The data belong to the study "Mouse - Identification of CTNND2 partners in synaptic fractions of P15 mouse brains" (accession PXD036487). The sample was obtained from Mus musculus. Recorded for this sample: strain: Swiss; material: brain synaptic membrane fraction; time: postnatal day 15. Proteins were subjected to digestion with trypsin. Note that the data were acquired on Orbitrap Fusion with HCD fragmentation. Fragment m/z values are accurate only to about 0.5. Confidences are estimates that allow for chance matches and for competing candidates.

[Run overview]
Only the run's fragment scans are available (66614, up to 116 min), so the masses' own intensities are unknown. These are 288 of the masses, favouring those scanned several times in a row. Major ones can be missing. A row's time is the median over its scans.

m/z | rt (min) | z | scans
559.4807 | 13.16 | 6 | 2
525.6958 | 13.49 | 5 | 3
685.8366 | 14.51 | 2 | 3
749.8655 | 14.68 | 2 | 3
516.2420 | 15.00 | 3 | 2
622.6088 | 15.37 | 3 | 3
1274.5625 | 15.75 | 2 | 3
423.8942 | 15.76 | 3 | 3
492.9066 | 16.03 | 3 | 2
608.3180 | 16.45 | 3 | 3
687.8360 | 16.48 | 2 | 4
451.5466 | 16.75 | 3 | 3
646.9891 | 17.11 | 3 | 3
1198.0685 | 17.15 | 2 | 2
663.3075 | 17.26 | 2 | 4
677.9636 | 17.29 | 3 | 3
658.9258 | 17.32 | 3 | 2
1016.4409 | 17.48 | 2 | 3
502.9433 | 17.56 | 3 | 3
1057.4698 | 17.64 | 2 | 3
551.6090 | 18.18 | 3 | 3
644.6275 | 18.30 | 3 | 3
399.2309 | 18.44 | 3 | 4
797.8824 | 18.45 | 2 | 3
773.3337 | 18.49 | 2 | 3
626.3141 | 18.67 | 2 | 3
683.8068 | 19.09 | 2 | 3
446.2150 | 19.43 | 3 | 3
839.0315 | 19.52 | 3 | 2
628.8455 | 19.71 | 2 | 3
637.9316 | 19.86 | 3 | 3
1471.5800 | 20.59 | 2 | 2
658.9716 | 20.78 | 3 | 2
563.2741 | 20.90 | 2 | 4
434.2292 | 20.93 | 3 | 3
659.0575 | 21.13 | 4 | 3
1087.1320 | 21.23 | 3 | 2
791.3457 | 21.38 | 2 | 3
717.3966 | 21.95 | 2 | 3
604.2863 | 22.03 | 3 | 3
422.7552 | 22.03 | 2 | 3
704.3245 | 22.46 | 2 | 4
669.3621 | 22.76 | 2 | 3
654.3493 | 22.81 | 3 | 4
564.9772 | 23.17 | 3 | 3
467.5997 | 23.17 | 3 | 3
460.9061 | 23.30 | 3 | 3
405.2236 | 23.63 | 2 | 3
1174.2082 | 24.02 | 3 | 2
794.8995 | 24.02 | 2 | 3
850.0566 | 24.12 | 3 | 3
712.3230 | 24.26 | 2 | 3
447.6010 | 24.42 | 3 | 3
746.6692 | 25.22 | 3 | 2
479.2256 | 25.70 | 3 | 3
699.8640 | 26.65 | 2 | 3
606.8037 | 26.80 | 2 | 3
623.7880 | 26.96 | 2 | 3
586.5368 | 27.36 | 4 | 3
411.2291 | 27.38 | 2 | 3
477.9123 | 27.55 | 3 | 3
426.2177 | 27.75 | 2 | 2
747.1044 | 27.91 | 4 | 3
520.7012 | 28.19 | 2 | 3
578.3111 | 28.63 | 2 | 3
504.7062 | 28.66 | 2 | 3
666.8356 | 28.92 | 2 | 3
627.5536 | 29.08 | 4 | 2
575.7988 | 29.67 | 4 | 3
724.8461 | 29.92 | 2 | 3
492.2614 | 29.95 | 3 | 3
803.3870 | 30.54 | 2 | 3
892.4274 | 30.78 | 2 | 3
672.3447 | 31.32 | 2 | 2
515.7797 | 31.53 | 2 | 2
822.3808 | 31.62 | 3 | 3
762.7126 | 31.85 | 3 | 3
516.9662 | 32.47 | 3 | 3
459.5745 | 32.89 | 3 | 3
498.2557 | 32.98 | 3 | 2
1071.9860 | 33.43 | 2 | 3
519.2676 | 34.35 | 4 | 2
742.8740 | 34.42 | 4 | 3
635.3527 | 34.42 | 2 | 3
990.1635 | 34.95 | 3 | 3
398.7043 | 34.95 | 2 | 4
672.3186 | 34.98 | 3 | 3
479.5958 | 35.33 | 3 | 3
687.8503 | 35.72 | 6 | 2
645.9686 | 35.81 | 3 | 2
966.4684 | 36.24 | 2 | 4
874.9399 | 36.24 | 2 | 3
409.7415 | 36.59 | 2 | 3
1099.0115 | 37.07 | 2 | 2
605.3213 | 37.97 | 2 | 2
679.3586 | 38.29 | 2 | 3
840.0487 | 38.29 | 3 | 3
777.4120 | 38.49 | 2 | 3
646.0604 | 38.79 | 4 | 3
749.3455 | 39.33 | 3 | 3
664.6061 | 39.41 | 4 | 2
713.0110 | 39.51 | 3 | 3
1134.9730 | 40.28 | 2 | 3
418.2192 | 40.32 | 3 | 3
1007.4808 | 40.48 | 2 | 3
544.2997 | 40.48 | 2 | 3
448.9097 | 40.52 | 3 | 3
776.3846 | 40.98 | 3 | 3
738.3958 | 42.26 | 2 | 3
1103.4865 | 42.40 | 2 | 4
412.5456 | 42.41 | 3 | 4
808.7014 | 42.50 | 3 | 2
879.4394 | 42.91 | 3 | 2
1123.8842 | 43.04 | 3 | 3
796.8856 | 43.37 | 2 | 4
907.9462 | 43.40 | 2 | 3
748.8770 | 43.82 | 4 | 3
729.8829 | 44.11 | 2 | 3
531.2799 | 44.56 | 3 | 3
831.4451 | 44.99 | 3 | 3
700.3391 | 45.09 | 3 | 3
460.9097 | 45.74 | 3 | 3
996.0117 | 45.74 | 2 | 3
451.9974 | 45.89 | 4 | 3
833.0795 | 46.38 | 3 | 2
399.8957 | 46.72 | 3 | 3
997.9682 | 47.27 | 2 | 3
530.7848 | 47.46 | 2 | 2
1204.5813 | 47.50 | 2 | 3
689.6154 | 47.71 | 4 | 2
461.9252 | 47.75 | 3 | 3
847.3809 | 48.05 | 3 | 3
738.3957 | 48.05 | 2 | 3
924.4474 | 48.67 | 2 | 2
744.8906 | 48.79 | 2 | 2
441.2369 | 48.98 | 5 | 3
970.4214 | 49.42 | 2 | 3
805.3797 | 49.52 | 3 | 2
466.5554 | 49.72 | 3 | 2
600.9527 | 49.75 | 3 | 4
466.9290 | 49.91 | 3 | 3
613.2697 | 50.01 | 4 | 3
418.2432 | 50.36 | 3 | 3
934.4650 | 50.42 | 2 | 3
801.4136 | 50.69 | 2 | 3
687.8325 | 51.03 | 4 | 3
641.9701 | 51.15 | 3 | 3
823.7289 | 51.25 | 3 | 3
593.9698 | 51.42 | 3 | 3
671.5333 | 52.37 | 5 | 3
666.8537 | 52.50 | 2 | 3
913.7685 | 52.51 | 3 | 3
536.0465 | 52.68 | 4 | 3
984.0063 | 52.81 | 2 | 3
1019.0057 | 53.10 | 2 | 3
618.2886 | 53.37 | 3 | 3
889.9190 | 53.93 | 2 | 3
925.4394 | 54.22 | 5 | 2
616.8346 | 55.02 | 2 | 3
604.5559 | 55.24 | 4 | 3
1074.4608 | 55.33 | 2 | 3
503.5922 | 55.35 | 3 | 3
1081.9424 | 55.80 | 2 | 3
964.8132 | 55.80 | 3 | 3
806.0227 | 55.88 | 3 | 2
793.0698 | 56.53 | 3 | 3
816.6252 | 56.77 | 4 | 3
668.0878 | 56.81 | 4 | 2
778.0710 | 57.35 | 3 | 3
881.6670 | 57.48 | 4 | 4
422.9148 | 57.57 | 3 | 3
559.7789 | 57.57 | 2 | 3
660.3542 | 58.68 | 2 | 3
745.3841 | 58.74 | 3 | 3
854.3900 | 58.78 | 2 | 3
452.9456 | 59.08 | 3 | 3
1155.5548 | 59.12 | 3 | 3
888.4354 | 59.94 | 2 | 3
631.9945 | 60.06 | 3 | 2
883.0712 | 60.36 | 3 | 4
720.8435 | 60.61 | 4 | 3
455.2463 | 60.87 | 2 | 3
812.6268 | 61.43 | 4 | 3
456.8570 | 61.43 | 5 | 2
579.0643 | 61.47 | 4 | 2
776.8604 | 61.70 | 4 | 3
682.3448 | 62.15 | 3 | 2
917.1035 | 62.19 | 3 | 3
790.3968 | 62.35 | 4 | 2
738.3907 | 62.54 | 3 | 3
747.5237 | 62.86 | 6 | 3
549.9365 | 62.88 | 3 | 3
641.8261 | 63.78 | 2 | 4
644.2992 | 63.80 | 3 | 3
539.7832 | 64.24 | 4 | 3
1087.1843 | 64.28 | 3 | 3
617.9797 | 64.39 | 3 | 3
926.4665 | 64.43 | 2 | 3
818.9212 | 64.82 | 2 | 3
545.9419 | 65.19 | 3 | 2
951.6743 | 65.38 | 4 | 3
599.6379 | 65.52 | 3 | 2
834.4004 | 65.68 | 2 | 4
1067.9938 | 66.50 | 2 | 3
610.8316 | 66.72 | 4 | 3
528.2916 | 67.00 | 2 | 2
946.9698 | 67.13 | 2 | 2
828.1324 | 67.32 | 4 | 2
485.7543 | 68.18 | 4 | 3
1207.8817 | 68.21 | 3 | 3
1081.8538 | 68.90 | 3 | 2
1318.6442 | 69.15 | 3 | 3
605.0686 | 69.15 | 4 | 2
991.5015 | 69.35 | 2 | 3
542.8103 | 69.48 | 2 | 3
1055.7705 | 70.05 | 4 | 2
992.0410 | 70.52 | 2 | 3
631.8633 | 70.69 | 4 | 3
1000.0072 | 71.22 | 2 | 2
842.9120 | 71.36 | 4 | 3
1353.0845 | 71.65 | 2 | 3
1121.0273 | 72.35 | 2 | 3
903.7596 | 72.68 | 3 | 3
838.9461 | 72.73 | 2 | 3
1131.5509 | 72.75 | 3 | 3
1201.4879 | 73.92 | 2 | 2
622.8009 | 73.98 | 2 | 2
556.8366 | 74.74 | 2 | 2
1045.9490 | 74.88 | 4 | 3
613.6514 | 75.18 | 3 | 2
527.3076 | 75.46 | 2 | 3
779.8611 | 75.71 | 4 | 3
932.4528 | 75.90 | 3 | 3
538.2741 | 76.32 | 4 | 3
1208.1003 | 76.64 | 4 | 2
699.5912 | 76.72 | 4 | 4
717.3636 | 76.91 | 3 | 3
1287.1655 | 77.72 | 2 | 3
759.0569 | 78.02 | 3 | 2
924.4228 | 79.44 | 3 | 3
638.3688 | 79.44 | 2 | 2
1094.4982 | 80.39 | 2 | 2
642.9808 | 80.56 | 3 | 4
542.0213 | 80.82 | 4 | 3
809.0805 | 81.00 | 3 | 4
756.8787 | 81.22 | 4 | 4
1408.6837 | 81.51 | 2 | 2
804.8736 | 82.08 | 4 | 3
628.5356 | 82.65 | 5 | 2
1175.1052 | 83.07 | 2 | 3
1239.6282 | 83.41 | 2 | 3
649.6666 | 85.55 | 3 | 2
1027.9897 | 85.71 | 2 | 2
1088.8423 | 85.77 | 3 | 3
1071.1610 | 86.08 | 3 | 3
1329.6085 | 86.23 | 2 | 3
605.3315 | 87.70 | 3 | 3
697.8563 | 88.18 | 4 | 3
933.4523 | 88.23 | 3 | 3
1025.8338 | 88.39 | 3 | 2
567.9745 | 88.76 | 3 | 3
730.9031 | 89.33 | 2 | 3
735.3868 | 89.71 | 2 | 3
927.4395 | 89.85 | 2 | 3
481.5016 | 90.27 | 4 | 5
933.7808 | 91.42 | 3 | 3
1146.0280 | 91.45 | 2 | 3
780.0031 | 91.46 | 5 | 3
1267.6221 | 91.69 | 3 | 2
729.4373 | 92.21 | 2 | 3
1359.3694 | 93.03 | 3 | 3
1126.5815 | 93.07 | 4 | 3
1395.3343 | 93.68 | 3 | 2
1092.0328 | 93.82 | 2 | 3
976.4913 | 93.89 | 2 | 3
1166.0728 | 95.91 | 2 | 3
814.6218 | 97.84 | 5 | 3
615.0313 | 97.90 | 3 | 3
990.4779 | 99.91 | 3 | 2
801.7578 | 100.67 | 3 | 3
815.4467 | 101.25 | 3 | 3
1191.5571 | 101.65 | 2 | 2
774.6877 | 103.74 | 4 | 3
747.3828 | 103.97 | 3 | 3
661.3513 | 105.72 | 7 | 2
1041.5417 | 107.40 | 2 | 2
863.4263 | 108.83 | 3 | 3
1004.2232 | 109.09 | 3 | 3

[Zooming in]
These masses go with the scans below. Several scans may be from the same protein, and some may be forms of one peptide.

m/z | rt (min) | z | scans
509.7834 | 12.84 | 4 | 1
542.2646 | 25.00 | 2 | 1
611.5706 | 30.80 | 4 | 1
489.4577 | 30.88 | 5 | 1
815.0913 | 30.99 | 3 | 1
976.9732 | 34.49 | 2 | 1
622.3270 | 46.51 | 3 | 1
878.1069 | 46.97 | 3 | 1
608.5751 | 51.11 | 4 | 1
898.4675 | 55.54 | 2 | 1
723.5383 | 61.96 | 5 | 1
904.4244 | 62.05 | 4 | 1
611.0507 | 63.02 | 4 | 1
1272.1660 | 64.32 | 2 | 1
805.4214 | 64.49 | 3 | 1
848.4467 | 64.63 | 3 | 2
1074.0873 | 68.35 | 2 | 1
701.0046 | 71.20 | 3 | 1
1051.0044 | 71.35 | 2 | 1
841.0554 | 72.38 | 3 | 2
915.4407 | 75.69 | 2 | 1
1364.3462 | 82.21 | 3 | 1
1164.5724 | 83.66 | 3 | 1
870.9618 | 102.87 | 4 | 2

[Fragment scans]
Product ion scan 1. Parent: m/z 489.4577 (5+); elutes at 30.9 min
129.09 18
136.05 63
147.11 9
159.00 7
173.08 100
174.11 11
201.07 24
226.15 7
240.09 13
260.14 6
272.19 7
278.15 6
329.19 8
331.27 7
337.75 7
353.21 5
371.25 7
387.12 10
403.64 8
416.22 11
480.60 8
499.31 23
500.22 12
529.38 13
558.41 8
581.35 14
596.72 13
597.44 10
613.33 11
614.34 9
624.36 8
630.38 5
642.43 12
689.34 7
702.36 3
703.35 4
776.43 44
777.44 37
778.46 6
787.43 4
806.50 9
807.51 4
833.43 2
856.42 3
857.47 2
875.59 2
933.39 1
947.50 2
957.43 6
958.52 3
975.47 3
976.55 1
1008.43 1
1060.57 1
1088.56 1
Marked peaks:
147.11	y1
260.14	y2
581.35	y5
806.50	y7
596.72	y11++
624.36	b6
787.43	b7
975.47	b9
1088.56	b10
856.42	b8-H2O
957.43	b9-H2O
129.09	y1-H2O or b2++
776.43	y14-H2O++ or y21-H2O+++
136.05	Y immonium
807.51	y7 M+1
976.55	b9 M+1
Hits: {"VRSPPSYSTLYPSSDPKPSHLK": "99%"}
From: Synaptopodin (Synpo, Q8CC35)

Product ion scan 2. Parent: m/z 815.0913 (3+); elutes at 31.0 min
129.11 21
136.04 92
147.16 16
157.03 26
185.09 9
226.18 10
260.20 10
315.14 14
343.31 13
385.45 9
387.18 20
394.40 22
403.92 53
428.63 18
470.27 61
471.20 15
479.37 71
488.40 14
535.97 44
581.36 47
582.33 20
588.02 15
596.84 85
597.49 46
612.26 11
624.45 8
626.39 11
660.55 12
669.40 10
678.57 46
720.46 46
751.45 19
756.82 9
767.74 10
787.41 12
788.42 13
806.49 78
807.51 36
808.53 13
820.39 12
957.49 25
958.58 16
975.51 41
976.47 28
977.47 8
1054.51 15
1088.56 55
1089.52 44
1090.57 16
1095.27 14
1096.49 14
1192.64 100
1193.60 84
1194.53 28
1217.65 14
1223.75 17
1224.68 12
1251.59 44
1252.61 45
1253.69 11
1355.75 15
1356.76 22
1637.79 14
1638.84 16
Same neutral mass as scan 1, in a different charge state and at about the same time. The peaks in common include that scan's b7, b9, b10, y1, y2, y5, y7 and y11++.
Marked peaks:
147.16	y1
260.20	y2
581.36	y5
806.49	y7
403.92	y7++
1192.64	y11
596.84	y11++
1355.75	y12
678.57	y12++
343.31	b3
624.45	b6
787.41	b7
394.40	b7++
975.51	b9
488.40	b9++
1088.56	b10
1251.59	b11
626.39	b11++
1637.79	b15
788.42	y7-H2O
588.02	y11-H2O++
957.49	b9-H2O
315.14	a3
820.39	y15-NH3++ or y15-H2O++
136.04	Y immonium
582.33	y5 M+1
807.51	y7 M+1
958.58	b9-H2O M+1
976.47	b9 M+1
1089.52	b10 M+1
1193.60	y11 M+1
1638.84	b15 M+1
Hits: {"VRSPPSYSTLYPSSDPKPSHLK": "99%"}
From: Synaptopodin (Synpo, Q8CC35)

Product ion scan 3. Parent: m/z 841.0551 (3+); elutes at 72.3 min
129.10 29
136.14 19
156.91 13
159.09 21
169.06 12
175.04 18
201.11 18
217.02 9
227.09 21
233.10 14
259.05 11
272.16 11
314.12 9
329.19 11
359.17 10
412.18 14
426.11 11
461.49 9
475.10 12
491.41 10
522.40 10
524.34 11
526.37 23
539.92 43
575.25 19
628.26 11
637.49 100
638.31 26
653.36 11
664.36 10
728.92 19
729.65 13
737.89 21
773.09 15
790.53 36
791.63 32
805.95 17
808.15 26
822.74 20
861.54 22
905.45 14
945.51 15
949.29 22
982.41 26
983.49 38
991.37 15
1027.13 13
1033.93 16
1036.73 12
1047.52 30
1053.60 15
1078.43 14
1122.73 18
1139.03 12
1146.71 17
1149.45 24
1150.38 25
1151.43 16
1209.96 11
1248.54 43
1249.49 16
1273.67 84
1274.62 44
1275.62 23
Marked peaks:
175.04	y1
359.17	y3
790.53	y7
861.54	y8
1047.52	y9
524.34	y9++
1273.67	y11
637.49	y11++
949.29	b9
1078.43	b10
539.92	b10++
1149.45	b11
575.25	b11++
1248.54	b12
737.89	b14++
412.18	b4-H3PO4
526.37	b11-H3PO4++
664.36	b13-H2O++
728.92	b14-H2O++
272.16	y2 or b2
159.09	W immonium
1249.49	b12 M+1
1274.62	y11 M+1
Hits: {"DRAS[Phospho]PAAAEEAVPEWASCLKSPR": "90%"}
From: Synaptopodin (Synpo, Q8CC35)

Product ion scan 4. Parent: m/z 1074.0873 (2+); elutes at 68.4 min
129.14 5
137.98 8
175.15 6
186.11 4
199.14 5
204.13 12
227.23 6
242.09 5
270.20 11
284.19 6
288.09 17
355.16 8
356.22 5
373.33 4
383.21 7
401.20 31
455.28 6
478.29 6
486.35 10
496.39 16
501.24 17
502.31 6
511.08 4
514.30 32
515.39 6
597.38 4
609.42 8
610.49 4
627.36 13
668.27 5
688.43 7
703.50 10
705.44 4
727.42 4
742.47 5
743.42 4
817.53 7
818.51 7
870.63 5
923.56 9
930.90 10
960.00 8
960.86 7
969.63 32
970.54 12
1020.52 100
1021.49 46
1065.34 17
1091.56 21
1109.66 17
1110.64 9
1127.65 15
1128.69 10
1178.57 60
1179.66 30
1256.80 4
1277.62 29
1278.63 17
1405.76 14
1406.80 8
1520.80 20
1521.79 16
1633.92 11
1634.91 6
Marked peaks:
597.38	y5
668.27	y6
923.56	y9
1020.52	y10
1091.56	y11
1178.57	y12
1277.62	y13
1405.76	y14
703.50	y14++
1520.80	y15
1633.92	y16
817.53	y16++
930.90	y18++
288.09	b3
401.20	b4
514.30	b5
627.36	b6
742.47	b7
870.63	b8
969.63	b9
1127.65	b11
270.20	b3-H2O
383.21	b4-H2O
496.39	b5-H2O
609.42	b6-H2O
1109.66	b11-H2O
373.33	a4
486.35	a5
1065.34	precursor-H2O++
515.39	b5 M+1
610.49	b6-H2O M+1
970.54	b9 M+1
1021.49	y10 M+1
1128.69	b11 M+1
1179.66	y12 M+1
1278.63	y13 M+1
1406.80	y14 M+1
1521.79	y15 M+1
1634.91	y16 M+1
Hits: {"SSILLIDKVSAPPSAASTFSR": "99%"}
From: Synaptopodin (Synpo, Q8CC35)

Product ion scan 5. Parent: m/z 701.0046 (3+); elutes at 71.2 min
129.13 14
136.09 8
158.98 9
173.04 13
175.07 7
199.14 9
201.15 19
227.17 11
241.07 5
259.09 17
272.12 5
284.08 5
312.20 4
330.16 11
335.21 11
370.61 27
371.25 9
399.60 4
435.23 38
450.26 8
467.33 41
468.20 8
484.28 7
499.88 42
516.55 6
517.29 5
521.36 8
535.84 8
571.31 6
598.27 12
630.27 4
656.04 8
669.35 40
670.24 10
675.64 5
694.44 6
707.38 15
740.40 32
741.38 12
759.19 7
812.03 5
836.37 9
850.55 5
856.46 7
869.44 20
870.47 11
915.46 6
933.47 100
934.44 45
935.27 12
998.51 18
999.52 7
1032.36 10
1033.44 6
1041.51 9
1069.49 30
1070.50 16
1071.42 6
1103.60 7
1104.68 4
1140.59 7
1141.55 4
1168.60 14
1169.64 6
Marked peaks:
450.26	y4
521.36	y5
707.38	y6
933.47	y8
467.33	y8++
1103.60	y10
272.12	b2
598.27	b6
669.35	b7
335.21	b7++
740.40	b8
370.61	b8++
869.44	b9
435.23	b9++
998.51	b10
499.88	b10++
1069.49	b11
1168.60	b12
129.13	y1-H2O
836.37	y7 or y16++
158.98	W immonium
670.24	b7 M+1
741.38	b8 M+1
870.47	b9 M+1
934.44	y8 M+1
999.52	b10 M+1
1070.50	b11 M+1
1104.68	y10 M+1
1169.64	b12 M+1
Hits: {"DRASPAAAEEAVPEWASCLK": "99%"}
From: Synaptopodin (Synpo, Q8CC35)

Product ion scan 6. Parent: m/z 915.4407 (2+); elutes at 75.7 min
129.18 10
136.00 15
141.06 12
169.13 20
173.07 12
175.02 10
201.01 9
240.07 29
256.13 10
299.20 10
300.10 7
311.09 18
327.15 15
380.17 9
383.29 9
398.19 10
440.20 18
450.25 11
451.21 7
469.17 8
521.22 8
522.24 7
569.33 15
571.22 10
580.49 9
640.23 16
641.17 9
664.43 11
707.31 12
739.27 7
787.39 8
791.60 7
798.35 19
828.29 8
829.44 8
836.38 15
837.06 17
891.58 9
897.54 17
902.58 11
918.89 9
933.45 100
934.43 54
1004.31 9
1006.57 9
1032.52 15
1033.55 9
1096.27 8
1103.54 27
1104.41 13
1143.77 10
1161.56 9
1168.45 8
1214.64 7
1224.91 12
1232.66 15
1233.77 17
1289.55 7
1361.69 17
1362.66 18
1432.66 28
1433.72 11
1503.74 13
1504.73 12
Compared with scan 5, the neutral mass is about 271.13 Da lighter. Shared peaks include scan 5's y4, y5, y6, y8 and y10. Moved by the same mass: scan 5's b6 to 327.15 (b4 here), b7 to 398.19 (b5 here), b8 to 469.17 (b6 here), b11 to 798.35 (b9 here), b12 to 897.54 (b10 here).
Marked peaks:
450.25	y4
521.22	y5
707.31	y6
836.38	y7
933.45	y8
1032.52	y9
1103.54	y10
1232.66	y11
1361.69	y12
1432.66	y13
1503.74	y14
256.13	b3
327.15	b4
398.19	b5
469.17	b6
798.35	b9
897.54	b10
129.18	y1-H2O
1214.64	y11-H2O
141.06	b2-H2O
380.17	b5-H2O
1362.66	b14-H2O
299.20	a4
934.43	y8 M+1
1033.55	y9 M+1
1104.41	y10 M+1
1433.72	y13 M+1
1504.73	y14 M+1
Hits: {"ASPAAAEEAVPEWASCLK": "99%"}
From: Synaptopodin (Synpo, Q8CC35)

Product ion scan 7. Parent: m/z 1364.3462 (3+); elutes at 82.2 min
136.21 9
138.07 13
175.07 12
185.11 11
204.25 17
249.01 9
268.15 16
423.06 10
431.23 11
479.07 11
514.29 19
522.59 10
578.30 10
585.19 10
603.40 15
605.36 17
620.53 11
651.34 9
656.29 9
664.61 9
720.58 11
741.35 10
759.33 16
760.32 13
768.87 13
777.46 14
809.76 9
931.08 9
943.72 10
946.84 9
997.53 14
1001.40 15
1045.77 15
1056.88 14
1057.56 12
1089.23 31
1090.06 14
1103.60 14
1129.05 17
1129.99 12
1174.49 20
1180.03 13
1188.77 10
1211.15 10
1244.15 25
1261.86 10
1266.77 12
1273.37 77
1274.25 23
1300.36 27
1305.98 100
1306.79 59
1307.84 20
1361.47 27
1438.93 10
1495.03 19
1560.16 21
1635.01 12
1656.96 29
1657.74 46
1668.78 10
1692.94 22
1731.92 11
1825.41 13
Marked peaks:
479.07	y8++
522.59	y9++
620.53	y11++
1045.77	y19++
1089.23	y20++
1174.49	y22++
1273.37	y24++
1495.03	y28++
1656.96	y31++
1305.98	y37+++
605.36	b6
777.46	b8
759.33	b8-H2O
175.07	y1 or b2
720.58	y13++ or y20-H2O+++
136.21	Y immonium
Hits: {"SSPGLYTAPVQDSLQPTAVSPTYSSDISPVSPSRAWSPR with an M+2 precursor": "90%"}
From: Synaptopodin (Synpo, Q8CC35)

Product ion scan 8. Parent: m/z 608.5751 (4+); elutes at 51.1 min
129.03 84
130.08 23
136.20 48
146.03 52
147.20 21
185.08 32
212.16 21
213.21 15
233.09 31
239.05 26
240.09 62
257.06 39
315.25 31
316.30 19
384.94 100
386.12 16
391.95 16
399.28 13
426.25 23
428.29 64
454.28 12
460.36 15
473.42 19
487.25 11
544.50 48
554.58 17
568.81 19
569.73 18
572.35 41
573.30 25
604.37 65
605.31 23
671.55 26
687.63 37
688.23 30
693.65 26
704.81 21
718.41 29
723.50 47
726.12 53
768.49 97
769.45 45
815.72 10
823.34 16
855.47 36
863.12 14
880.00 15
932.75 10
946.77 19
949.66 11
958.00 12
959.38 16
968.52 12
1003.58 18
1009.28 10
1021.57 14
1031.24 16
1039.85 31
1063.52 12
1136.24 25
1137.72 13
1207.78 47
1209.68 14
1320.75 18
Marked peaks:
315.25	y3
572.35	y5
671.55	y6
768.49	y7
384.94	y7++
855.47	y8
428.29	y8++
968.52	y9
958.00	y17++
1039.85	y18++
726.12	y19+++
257.06	b2
426.25	y4-H2O
239.05	b2-H2O
240.09	b2-NH3
723.50	b12-H2O++
129.03	y1-H2O or b2++
693.65	y18+++ or y13-NH3++
604.37	precursor-H2O++++
136.20	Y immonium
769.45	y7 M+1
Hits: {"QQPYQMRPSLYALSPVKEPAK": "99%"}
From: Synaptopodin (Synpo, Q8CC35)

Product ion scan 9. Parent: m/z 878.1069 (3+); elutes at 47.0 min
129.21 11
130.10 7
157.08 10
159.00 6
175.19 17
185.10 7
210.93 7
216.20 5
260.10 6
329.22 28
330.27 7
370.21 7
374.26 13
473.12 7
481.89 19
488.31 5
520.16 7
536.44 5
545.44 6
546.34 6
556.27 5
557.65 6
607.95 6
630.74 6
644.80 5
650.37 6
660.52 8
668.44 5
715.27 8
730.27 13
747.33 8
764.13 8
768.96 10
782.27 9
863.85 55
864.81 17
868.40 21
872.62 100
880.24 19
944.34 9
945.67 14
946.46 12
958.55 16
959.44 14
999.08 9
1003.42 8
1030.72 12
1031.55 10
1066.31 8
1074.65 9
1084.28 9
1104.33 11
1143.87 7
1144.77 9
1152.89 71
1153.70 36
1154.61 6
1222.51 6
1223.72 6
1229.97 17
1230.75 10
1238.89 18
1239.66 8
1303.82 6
Marked peaks:
175.19	y1
260.10	y4++
650.37	y5
747.33	y6
374.26	y6++
481.89	y8++
546.34	y9++
945.67	y17++
630.74	y17+++
668.44	y18+++
1030.72	y19++
1104.33	y20++
1152.89	y21++
768.96	y21+++
329.22	b3
958.55	b9
715.27	b14++
1229.97	b23++
157.08	y1-H2O
370.21	y3-H2O
1074.65	y9-NH3
556.27	b5-NH3
545.44	a5
Hits: {"TARPFGIQSPGTSQIEQSPMMGRR": "99%"}
From: Synaptopodin (Synpo, Q8CC35)

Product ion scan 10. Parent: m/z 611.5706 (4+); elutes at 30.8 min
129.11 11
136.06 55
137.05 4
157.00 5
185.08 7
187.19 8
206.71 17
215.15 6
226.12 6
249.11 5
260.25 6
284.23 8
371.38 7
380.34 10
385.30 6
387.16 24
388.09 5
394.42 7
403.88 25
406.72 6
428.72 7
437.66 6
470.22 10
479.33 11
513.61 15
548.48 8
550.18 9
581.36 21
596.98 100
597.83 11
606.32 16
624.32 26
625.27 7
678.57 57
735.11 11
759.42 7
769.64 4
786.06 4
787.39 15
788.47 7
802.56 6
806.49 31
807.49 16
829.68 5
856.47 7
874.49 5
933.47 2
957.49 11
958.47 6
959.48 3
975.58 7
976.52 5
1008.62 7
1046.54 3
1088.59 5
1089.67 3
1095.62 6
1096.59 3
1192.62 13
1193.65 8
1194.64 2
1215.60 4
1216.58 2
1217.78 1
The same neutral mass as scan 1, at another charge and at about the same time. Recurring here: scan 1's b6, b7, b9, b10, y2, y5, y7 and y11++.
Marked peaks:
260.25	y2
581.36	y5
806.49	y7
403.88	y7++
1008.62	y9
1095.62	y10
548.48	y10++
1192.62	y11
596.98	y11++
678.57	y12++
735.11	y13++
624.32	b6
787.39	b7
874.49	b8
975.58	b9
1088.59	b10
606.32	b6-H2O
856.47	b8-H2O
957.49	b9-H2O
759.42	a7
136.06	Y immonium
625.27	b6 M+1
807.49	y7 M+1
976.52	b9 M+1
1089.67	b10 M+1
1096.59	y10 M+1
1193.65	y11 M+1
Hits: {"VRSPPSYSTLYPSSDPKPSHLK": "99%"}
From: Synaptopodin (Synpo, Q8CC35)

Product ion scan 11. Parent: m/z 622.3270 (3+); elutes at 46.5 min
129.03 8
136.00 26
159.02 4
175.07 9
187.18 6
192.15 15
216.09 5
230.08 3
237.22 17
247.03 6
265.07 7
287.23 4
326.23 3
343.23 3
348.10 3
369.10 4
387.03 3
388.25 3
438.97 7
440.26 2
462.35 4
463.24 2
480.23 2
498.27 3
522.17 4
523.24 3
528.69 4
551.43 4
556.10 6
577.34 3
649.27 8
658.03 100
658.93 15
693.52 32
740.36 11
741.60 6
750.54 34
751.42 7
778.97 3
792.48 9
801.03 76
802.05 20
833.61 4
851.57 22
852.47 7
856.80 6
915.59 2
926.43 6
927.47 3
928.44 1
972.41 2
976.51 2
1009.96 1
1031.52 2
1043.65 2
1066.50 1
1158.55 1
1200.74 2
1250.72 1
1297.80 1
Marked peaks:
175.07	y1
343.23	y3
658.03	y13++
693.52	y14++
750.54	y15++
801.03	y16++
851.57	y17++
265.07	b2
480.23	b4
551.43	b5
326.23	y3-NH3
247.03	b2-H2O
348.10	b3-H2O
237.22	a2
136.00	Y immonium
Hits: {"YTTNAPGGFRVASLSPAR": "90%"}
From: Synaptopodin (Synpo, Q8CC35)

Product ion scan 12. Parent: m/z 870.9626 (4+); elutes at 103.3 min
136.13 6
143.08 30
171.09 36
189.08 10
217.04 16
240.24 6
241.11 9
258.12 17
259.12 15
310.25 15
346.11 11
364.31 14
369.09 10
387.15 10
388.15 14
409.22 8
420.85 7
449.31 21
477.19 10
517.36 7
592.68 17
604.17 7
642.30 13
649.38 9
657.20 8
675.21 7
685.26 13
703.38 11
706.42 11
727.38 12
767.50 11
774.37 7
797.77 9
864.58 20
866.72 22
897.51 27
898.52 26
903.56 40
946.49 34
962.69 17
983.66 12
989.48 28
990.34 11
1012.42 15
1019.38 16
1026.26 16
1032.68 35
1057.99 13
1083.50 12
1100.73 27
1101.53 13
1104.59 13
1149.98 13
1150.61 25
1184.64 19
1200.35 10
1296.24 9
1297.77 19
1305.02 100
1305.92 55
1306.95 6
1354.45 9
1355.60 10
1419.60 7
Marked peaks:
477.19	y4
727.38	y6
364.31	y6++
420.85	y7++
897.51	y8
449.31	y8++
1012.42	y9
1184.64	y11
1297.77	y12
649.38	y12++
962.69	y18++
642.30	y18+++
1019.38	y19++
1100.73	y20++
1150.61	y21++
1305.02	y24++
1354.45	y25++
903.56	y25+++
946.49	y26+++
989.48	y27+++
1032.68	y28+++
1104.59	y30+++
171.09	b2
258.12	b3
387.15	b4
774.37	b7
240.24	b3-H2O
369.09	b4-H2O
143.08	a2
1083.50	b10 or y10
866.72	precursor-H2O++++
136.13	Y immonium
Hits: {"VASEEEEVPLVVYLKENAALLTAN[Deamidated]GLHLSQSR": "99%"}
From: Synaptopodin (Synpo, Q8CC35)

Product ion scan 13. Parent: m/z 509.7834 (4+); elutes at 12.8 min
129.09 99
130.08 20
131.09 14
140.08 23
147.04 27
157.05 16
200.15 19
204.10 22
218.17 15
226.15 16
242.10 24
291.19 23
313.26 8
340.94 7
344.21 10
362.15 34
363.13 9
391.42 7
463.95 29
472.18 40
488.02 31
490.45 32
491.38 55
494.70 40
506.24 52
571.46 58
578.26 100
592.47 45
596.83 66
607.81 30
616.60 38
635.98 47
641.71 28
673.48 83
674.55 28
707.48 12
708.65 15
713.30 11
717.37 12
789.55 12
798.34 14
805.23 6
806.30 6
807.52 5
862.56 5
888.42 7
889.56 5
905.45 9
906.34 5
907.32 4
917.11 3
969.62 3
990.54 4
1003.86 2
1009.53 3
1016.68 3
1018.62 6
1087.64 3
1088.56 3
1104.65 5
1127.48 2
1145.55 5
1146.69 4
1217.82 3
Marked peaks:
147.04	y1
204.10	y2
291.19	y3
362.15	y4
491.38	y5
578.26	y6
805.23	y8
1145.55	y11
798.34	y15++
862.56	y16++
641.71	y18+++
242.10	b2
313.26	b3
157.05	b3++
494.70	b9++
616.60	b11++
673.48	b12++
917.11	b17++
129.09	y1-H2O
344.21	y4-H2O
1127.48	y11-H2O
789.55	y15-H2O++
363.13	y4 M+1
1146.69	y11 M+1
Hits: {"IQAKPKPKPN[Deamidated]QNLSEASGK": "40%", "IQAKPKPKPNQ[Deamidated]NLSEASGK": "30%", "IQAKPKPKPNQN[Deamidated]LSEASGK": "25%"}
From: Synaptopodin (Synpo, Q8CC35)

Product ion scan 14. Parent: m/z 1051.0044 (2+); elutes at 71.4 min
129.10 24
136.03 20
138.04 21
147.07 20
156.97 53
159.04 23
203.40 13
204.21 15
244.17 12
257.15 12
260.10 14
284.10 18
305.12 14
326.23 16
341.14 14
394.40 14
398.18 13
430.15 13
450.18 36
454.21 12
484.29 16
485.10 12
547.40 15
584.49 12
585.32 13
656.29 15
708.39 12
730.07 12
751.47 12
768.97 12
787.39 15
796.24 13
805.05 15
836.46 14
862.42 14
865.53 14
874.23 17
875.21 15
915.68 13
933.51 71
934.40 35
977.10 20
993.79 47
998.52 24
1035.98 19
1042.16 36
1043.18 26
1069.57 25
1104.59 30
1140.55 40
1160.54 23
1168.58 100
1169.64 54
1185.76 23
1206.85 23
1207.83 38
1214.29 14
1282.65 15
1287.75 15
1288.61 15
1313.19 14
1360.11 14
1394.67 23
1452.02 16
The same neutral mass as scan 5, at another charge and at about the same time. Shared peaks include that scan's b10, b11, b12, y4 and y8.
Marked peaks:
147.07	y1
260.10	y2
450.18	y4
836.46	y7
933.51	y8
915.68	y18++
993.79	y19++
430.15	b4
998.52	b10
1069.57	b11
1168.58	b12
1394.67	b14
129.10	y1-H2O
326.23	b3-NH3
244.17	a2
1140.55	a12
1042.16	precursor-H2O++
159.04	W immonium
934.40	y8 M+1
1169.64	b12 M+1
Hits: {"DRASPAAAEEAVPEWASCLK": "99%"}
From: Synaptopodin (Synpo, Q8CC35)

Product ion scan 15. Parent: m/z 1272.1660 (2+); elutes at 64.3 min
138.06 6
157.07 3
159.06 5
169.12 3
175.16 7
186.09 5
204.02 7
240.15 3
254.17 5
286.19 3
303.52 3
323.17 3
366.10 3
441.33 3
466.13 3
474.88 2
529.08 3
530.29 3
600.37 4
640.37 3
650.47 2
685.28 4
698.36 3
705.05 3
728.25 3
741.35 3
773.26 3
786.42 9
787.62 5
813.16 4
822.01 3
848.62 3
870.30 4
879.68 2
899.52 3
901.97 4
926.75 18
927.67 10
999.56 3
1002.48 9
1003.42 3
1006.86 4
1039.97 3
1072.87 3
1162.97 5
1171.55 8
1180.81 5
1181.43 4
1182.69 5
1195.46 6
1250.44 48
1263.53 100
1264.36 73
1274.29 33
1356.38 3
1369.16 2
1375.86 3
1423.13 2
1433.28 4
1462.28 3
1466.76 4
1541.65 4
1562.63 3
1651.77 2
Marked peaks:
175.16	y1
529.08	y5
600.37	y6
1002.48	y10
1466.76	y14
254.17	b2
685.28	b6
786.42	b7
1541.65	b14
157.07	y1-H2O
1263.53	precursor-H2O++
1003.42	y10 M+1
Hits: {"RPLGNFTPPPTYAETLSTAPVASR": "90%"}
From: Synaptopodin (Synpo, Q8CC35)

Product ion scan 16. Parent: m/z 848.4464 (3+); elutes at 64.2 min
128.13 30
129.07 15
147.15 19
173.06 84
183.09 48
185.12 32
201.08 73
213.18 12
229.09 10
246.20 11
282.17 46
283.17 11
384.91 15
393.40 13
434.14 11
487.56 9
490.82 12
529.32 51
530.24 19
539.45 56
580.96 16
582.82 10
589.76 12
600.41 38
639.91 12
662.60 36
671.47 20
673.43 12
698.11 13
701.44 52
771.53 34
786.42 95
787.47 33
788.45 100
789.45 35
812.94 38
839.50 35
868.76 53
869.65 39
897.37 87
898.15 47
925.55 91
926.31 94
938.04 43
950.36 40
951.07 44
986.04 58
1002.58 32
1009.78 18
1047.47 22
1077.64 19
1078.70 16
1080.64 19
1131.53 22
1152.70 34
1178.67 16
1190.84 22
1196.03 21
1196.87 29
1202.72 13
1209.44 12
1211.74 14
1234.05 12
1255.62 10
The same neutral mass as scan 15, at another charge and at about the same time. Shared peaks include that scan's b7, y5, y6 and y10.
Marked peaks:
529.32	y5
600.41	y6
701.44	y7
788.45	y8
1002.58	y10
1131.53	y11
1202.72	y12
786.42	b7
490.82	b9++
1077.64	b10
539.45	b10++
1178.67	b11
589.76	b11++
671.47	b12++
771.53	b14++
698.11	b13-H2O++
812.94	b15-H2O++
1047.47	b20-H2O++
530.24	y5 M+1
787.47	b7 M+1
789.45	y8 M+1
1078.70	b10 M+1
Hits: {"RPLGNFTPPPTYAETLSTAPVASR": "90%"}
From: Synaptopodin (Synpo, Q8CC35)

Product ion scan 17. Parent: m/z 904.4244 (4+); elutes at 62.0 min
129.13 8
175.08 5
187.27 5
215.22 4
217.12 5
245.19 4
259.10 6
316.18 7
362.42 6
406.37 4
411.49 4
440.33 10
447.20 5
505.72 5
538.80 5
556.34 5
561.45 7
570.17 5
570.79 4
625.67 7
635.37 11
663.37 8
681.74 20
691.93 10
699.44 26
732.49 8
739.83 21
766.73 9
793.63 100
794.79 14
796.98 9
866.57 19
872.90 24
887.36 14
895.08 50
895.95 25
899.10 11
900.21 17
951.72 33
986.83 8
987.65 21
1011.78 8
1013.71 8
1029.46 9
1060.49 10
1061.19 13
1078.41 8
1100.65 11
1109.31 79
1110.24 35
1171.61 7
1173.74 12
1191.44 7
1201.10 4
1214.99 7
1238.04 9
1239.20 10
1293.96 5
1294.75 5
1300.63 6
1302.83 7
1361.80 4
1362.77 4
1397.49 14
Marked peaks:
175.08	y1
259.10	y4++
766.73	y13++
866.57	y15++
895.08	y16++
951.72	y17++
986.83	y18++
1060.49	y19++
1109.31	y20++
739.83	y20+++
1173.74	y21++
1238.04	y22++
1302.83	y23++
362.42	b6++
440.33	b8++
505.72	b9++
570.17	b10++
1397.49	b12
699.44	b12++
Hits: {"QRDHGEVGMEEEPFALGAEASNFQQEPIARDR with an M+1 precursor": "99%"}
From: Synaptopodin (Synpo, Q8CC35)

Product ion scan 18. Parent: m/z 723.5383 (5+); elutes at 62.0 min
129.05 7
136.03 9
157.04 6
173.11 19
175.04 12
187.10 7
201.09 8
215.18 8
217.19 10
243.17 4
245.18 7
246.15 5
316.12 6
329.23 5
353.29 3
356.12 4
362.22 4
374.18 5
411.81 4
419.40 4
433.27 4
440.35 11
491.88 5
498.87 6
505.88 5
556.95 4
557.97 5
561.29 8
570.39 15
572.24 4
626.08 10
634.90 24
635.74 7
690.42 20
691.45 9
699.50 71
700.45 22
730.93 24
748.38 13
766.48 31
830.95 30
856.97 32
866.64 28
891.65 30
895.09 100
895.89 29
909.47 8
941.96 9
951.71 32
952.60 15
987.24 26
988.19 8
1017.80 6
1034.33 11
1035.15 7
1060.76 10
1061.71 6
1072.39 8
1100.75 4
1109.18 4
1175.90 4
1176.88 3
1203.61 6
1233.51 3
Marked peaks:
175.04	y1
556.95	y9++
730.93	y12++
766.48	y13++
830.95	y14++
866.64	y15++
895.09	y16++
951.71	y17++
987.24	y18++
1060.76	y19++
1072.39	y29+++
201.09	b3++
362.22	b6++
411.81	b7++
440.35	b8++
505.88	b9++
570.39	b10++
699.50	b12++
856.97	b15++
941.96	b17++
157.04	y1-H2O
634.90	b11++ or y17+++
Hits: {"QRDHGEVGMEEEPFALGAEASNFQQEPIARDR": "99%"}
From: Synaptopodin (Synpo, Q8CC35)

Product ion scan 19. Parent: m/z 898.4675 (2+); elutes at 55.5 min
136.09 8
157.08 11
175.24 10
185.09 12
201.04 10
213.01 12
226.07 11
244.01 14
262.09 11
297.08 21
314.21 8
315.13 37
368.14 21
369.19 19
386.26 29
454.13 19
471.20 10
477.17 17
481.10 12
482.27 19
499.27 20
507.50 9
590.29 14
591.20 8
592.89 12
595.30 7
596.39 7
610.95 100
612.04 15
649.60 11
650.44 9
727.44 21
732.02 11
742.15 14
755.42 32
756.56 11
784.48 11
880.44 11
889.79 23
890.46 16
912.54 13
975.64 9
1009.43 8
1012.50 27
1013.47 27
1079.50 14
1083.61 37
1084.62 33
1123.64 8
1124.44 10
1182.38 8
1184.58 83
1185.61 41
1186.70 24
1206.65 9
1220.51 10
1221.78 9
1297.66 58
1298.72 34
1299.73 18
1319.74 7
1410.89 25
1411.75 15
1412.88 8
Relative to scan 12, the neutral mass is about 1684.90 Da lighter. The peaks in common include scan 12's y4, y6, y9, y11, y12 and y12++.
Marked peaks:
175.24	y1
262.09	y2
477.17	y4
590.29	y5
727.44	y6
1012.50	y9
1083.61	y10
1184.58	y11
592.89	y11++
1297.66	y12
649.60	y12++
1410.89	y13
244.01	b2
315.13	b3
386.26	b4
499.27	b5
784.48	b8
1206.65	b12
1319.74	b13
157.08	y1-H2O
880.44	y8-NH3
226.07	b2-H2O
297.08	b3-H2O
368.14	b4-H2O
482.27	b5-NH3
595.30	b6-NH3
471.20	a5
889.79	precursor-H2O++
1185.61	y11 M+1
1298.72	y12 M+1
1411.75	y13 M+1
Hits: {"ENAALLTAN[Deamidated]GLHLSQSR": "95%"}
From: Synaptopodin (Synpo, Q8CC35)

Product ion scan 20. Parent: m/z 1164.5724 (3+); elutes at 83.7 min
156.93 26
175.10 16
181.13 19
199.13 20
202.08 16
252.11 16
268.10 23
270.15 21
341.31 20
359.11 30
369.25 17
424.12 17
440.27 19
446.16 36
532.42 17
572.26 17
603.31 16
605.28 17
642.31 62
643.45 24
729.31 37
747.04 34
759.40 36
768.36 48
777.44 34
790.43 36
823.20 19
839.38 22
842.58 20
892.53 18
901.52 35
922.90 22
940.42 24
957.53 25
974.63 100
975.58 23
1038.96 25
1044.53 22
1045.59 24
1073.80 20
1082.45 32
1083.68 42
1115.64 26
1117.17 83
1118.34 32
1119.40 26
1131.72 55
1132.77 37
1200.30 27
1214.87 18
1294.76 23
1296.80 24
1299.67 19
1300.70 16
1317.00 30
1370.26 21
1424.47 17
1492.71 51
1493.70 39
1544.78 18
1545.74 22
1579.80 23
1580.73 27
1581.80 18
Marked peaks:
175.10	y1
359.11	y3
446.16	y4
642.31	y6
729.31	y7
842.58	y8
957.53	y9
1044.53	y10
1131.72	y11
1492.71	y14
747.04	y14++
1579.80	y15
790.43	y15++
974.63	y19++
1038.96	y20++
605.28	b6
777.44	b8
1544.78	b15
940.42	y9-NH3
424.12	b5-H2O
759.40	b8-H2O
156.93	b2-H2O or y1-H2O
643.45	y6 M+1
1132.77	y11 M+1
1493.70	y14 M+1
1580.73	y15 M+1
Hits: {"SSPGLYTAPVQDSLQPTAVSPTYSSDISPVSPSR": "99%"}
From: Synaptopodin (Synpo, Q8CC35)

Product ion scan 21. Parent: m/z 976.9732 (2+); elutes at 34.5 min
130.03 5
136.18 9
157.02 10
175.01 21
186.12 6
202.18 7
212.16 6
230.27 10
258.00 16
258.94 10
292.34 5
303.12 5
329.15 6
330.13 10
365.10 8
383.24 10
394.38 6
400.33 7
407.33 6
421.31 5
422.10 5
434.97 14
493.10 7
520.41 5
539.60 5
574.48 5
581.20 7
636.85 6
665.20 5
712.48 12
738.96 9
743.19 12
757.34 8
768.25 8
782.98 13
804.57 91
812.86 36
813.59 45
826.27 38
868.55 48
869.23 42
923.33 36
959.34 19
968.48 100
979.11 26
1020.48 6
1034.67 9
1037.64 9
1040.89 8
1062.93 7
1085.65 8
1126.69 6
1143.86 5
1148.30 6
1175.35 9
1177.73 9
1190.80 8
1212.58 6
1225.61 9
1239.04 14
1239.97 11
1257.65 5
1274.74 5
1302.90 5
Marked peaks:
175.01	y1
303.12	y2
400.33	y3
712.48	y6
868.55	y7
636.85	y11++
812.86	y15++
258.00	b2
329.15	b3
768.25	b8
1085.65	b11
826.27	b16++
157.02	y1-H2O
383.24	y3-NH3
1037.64	y9-NH3
230.27	a2
Hits: {"AWAPPASSMADRSPQPQR": "99%"}
From: Synaptopodin (Synpo, Q8CC35)

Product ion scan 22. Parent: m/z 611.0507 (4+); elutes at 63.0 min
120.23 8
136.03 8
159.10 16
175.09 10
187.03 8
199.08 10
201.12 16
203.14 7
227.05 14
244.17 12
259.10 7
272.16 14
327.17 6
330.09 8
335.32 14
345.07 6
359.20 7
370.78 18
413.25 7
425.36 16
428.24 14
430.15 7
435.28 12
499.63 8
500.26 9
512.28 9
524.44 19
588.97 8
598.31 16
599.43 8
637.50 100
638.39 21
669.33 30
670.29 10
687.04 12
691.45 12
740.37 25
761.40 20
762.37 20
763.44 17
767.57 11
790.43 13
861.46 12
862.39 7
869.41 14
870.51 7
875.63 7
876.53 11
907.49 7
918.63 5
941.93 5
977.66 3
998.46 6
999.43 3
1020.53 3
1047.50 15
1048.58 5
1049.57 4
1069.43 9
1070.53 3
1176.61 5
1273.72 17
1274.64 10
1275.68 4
Relative to scan 3, this peptide measures about 79.97 Da lighter. The peaks in common include that scan's y1, y3, y7, y8, y9, y9++, y11 and y11++. Shifted by that mass, divided by the ion's charge: that scan's b9 to 869.41, b10 to 998.46, b10++ to 499.63, b11 to 1069.43.
Marked peaks:
175.09	y1
359.20	y3
790.43	y7
861.46	y8
1047.50	y9
524.44	y9++
1176.61	y10
588.97	y10++
1273.72	y11
637.50	y11++
425.36	y11+++
687.04	y12++
430.15	b4
598.31	b6
669.33	b7
335.32	b7++
740.37	b8
370.78	b8++
869.41	b9
435.28	b9++
998.46	b10
499.63	b10++
1069.43	b11
413.25	b4-NH3
244.17	a2 or y4++
272.16	y2 or b2
159.10	W immonium
599.43	b6 M+1
670.29	b7 M+1
862.39	y8 M+1
870.51	b9 M+1
999.43	b10 M+1
1048.58	y9 M+1
1070.53	b11 M+1
1274.64	y11 M+1
Hits: {"DRASPAAAEEAVPEWASCLKSPR": "99%"}
From: Synaptopodin (Synpo, Q8CC35)

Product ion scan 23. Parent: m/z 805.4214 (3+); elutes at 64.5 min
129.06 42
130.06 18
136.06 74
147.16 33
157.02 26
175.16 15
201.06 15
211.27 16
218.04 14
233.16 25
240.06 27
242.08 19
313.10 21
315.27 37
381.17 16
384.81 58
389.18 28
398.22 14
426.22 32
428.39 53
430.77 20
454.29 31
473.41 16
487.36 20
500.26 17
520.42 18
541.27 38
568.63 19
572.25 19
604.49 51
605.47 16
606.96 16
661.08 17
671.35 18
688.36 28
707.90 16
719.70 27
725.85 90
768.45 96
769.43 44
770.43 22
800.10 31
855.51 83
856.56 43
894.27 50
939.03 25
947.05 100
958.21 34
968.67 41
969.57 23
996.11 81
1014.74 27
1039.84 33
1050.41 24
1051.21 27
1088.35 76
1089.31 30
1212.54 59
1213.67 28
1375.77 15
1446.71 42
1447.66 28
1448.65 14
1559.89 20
Against scan 8, the neutral mass is about 17.03 Da lighter. The peaks in common include that scan's y7, y7++, y8, y8++, y9, y17++, y18++ and y19+++. Shifted by that mass: scan 8's b2 to 240.06.
Marked peaks:
147.16	y1
218.04	y2
315.27	y3
572.25	y5
671.35	y6
768.45	y7
384.81	y7++
855.51	y8
428.39	y8++
968.67	y9
520.42	y10++
894.27	y16++
958.21	y17++
1039.84	y18++
1088.35	y19++
725.85	y19+++
240.06	b2
500.26	b4
1212.54	b10
606.96	b10++
1375.77	b11
688.36	b11++
1446.71	b12
1559.89	b13
1050.41	b18++
129.06	y1-H2O
136.06	Y immonium
769.43	y7 M+1
856.56	y8 M+1
969.57	y9 M+1
1213.67	b10 M+1
1447.66	b12 M+1
Hits: {"[Gln->pyro-Glu]-QQPYQMRPSLYALSPVKEPAK": "99%"}
From: Synaptopodin (Synpo, Q8CC35)

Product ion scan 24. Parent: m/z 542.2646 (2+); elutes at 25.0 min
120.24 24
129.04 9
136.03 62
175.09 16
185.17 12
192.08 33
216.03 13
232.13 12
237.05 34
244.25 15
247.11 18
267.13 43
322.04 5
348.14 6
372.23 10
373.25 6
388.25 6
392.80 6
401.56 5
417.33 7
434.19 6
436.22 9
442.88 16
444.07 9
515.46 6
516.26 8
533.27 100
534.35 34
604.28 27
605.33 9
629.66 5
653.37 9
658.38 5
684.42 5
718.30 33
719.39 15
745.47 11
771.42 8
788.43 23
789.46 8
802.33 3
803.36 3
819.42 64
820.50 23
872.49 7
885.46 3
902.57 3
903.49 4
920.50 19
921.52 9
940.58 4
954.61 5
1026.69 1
Marked peaks:
175.09	y1
322.04	y2
436.22	y4
267.13	y5++
604.28	y6
718.30	y7
819.42	y8
920.50	y9
516.26	y5-NH3
802.33	y8-NH3
902.57	y9-H2O
903.49	y9-NH3
247.11	b2-H2O
348.14	b3-H2O
237.05	a2
120.24	F immonium
605.33	y6 M+1
719.39	y7 M+1
820.50	y8 M+1
921.52	y9 M+1
Hits: {"YTTNAPGGFR": "99%"}
From: Synaptopodin (Synpo, Q8CC35)

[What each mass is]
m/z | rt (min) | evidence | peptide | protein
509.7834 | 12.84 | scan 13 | IQAKPKPKPN[Deamidated]QNLSEASGK (site uncertain) | Synpo
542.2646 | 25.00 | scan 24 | YTTNAPGGFR | Synpo
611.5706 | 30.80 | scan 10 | VRSPPSYSTLYPSSDPKPSHLK | Synpo
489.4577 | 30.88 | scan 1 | VRSPPSYSTLYPSSDPKPSHLK | Synpo
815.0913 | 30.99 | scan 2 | VRSPPSYSTLYPSSDPKPSHLK | Synpo
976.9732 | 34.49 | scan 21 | AWAPPASSMADRSPQPQR | Synpo
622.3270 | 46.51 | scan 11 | YTTNAPGGFRVASLSPAR | Synpo
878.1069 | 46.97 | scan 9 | TARPFGIQSPGTSQIEQSPMMGRR | Synpo
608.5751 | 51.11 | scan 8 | QQPYQMRPSLYALSPVKEPAK | Synpo
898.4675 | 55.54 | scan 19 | ENAALLTAN[Deamidated]GLHLSQSR | Synpo
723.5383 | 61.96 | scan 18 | QRDHGEVGMEEEPFALGAEASNFQQEPIARDR | Synpo
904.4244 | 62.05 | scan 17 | QRDHGEVGMEEEPFALGAEASNFQQEPIARDR with an M+1 precursor | Synpo
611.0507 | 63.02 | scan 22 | DRASPAAAEEAVPEWASCLKSPR | Synpo
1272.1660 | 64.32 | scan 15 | RPLGNFTPPPTYAETLSTAPVASR | Synpo
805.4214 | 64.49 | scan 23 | [Gln->pyro-Glu]-QQPYQMRPSLYALSPVKEPAK | Synpo
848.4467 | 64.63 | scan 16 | RPLGNFTPPPTYAETLSTAPVASR | Synpo
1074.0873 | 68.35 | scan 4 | SSILLIDKVSAPPSAASTFSR | Synpo
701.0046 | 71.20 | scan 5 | DRASPAAAEEAVPEWASCLK | Synpo
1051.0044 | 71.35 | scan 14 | DRASPAAAEEAVPEWASCLK | Synpo
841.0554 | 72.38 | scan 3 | DRAS[Phospho]PAAAEEAVPEWASCLKSPR | Synpo
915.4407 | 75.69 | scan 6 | ASPAAAEEAVPEWASCLK | Synpo
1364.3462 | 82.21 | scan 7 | SSPGLYTAPVQDSLQPTAVSPTYSSDISPVSPSRAWSPR with an M+2 precursor | Synpo
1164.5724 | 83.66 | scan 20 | SSPGLYTAPVQDSLQPTAVSPTYSSDISPVSPSR | Synpo
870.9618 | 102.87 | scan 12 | VASEEEEVPLVVYLKENAALLTAN[Deamidated]GLHLSQSR | Synpo

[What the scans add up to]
- Scans 1, 2, 3, 4, 5, 6, 7, 8, 9, 10, 11, 12, 13, 14, 15, 16, 17, 18, 19, 20, 21, 22, 23 and 24: 17 peptides of Synaptopodin (Synpo, Q8CC35). These scans cover residues 256-287, 384-404, 471-494, 500-517, 541-586, 639-710, 751-768, 792-812 and 863-901 of its 929 residues.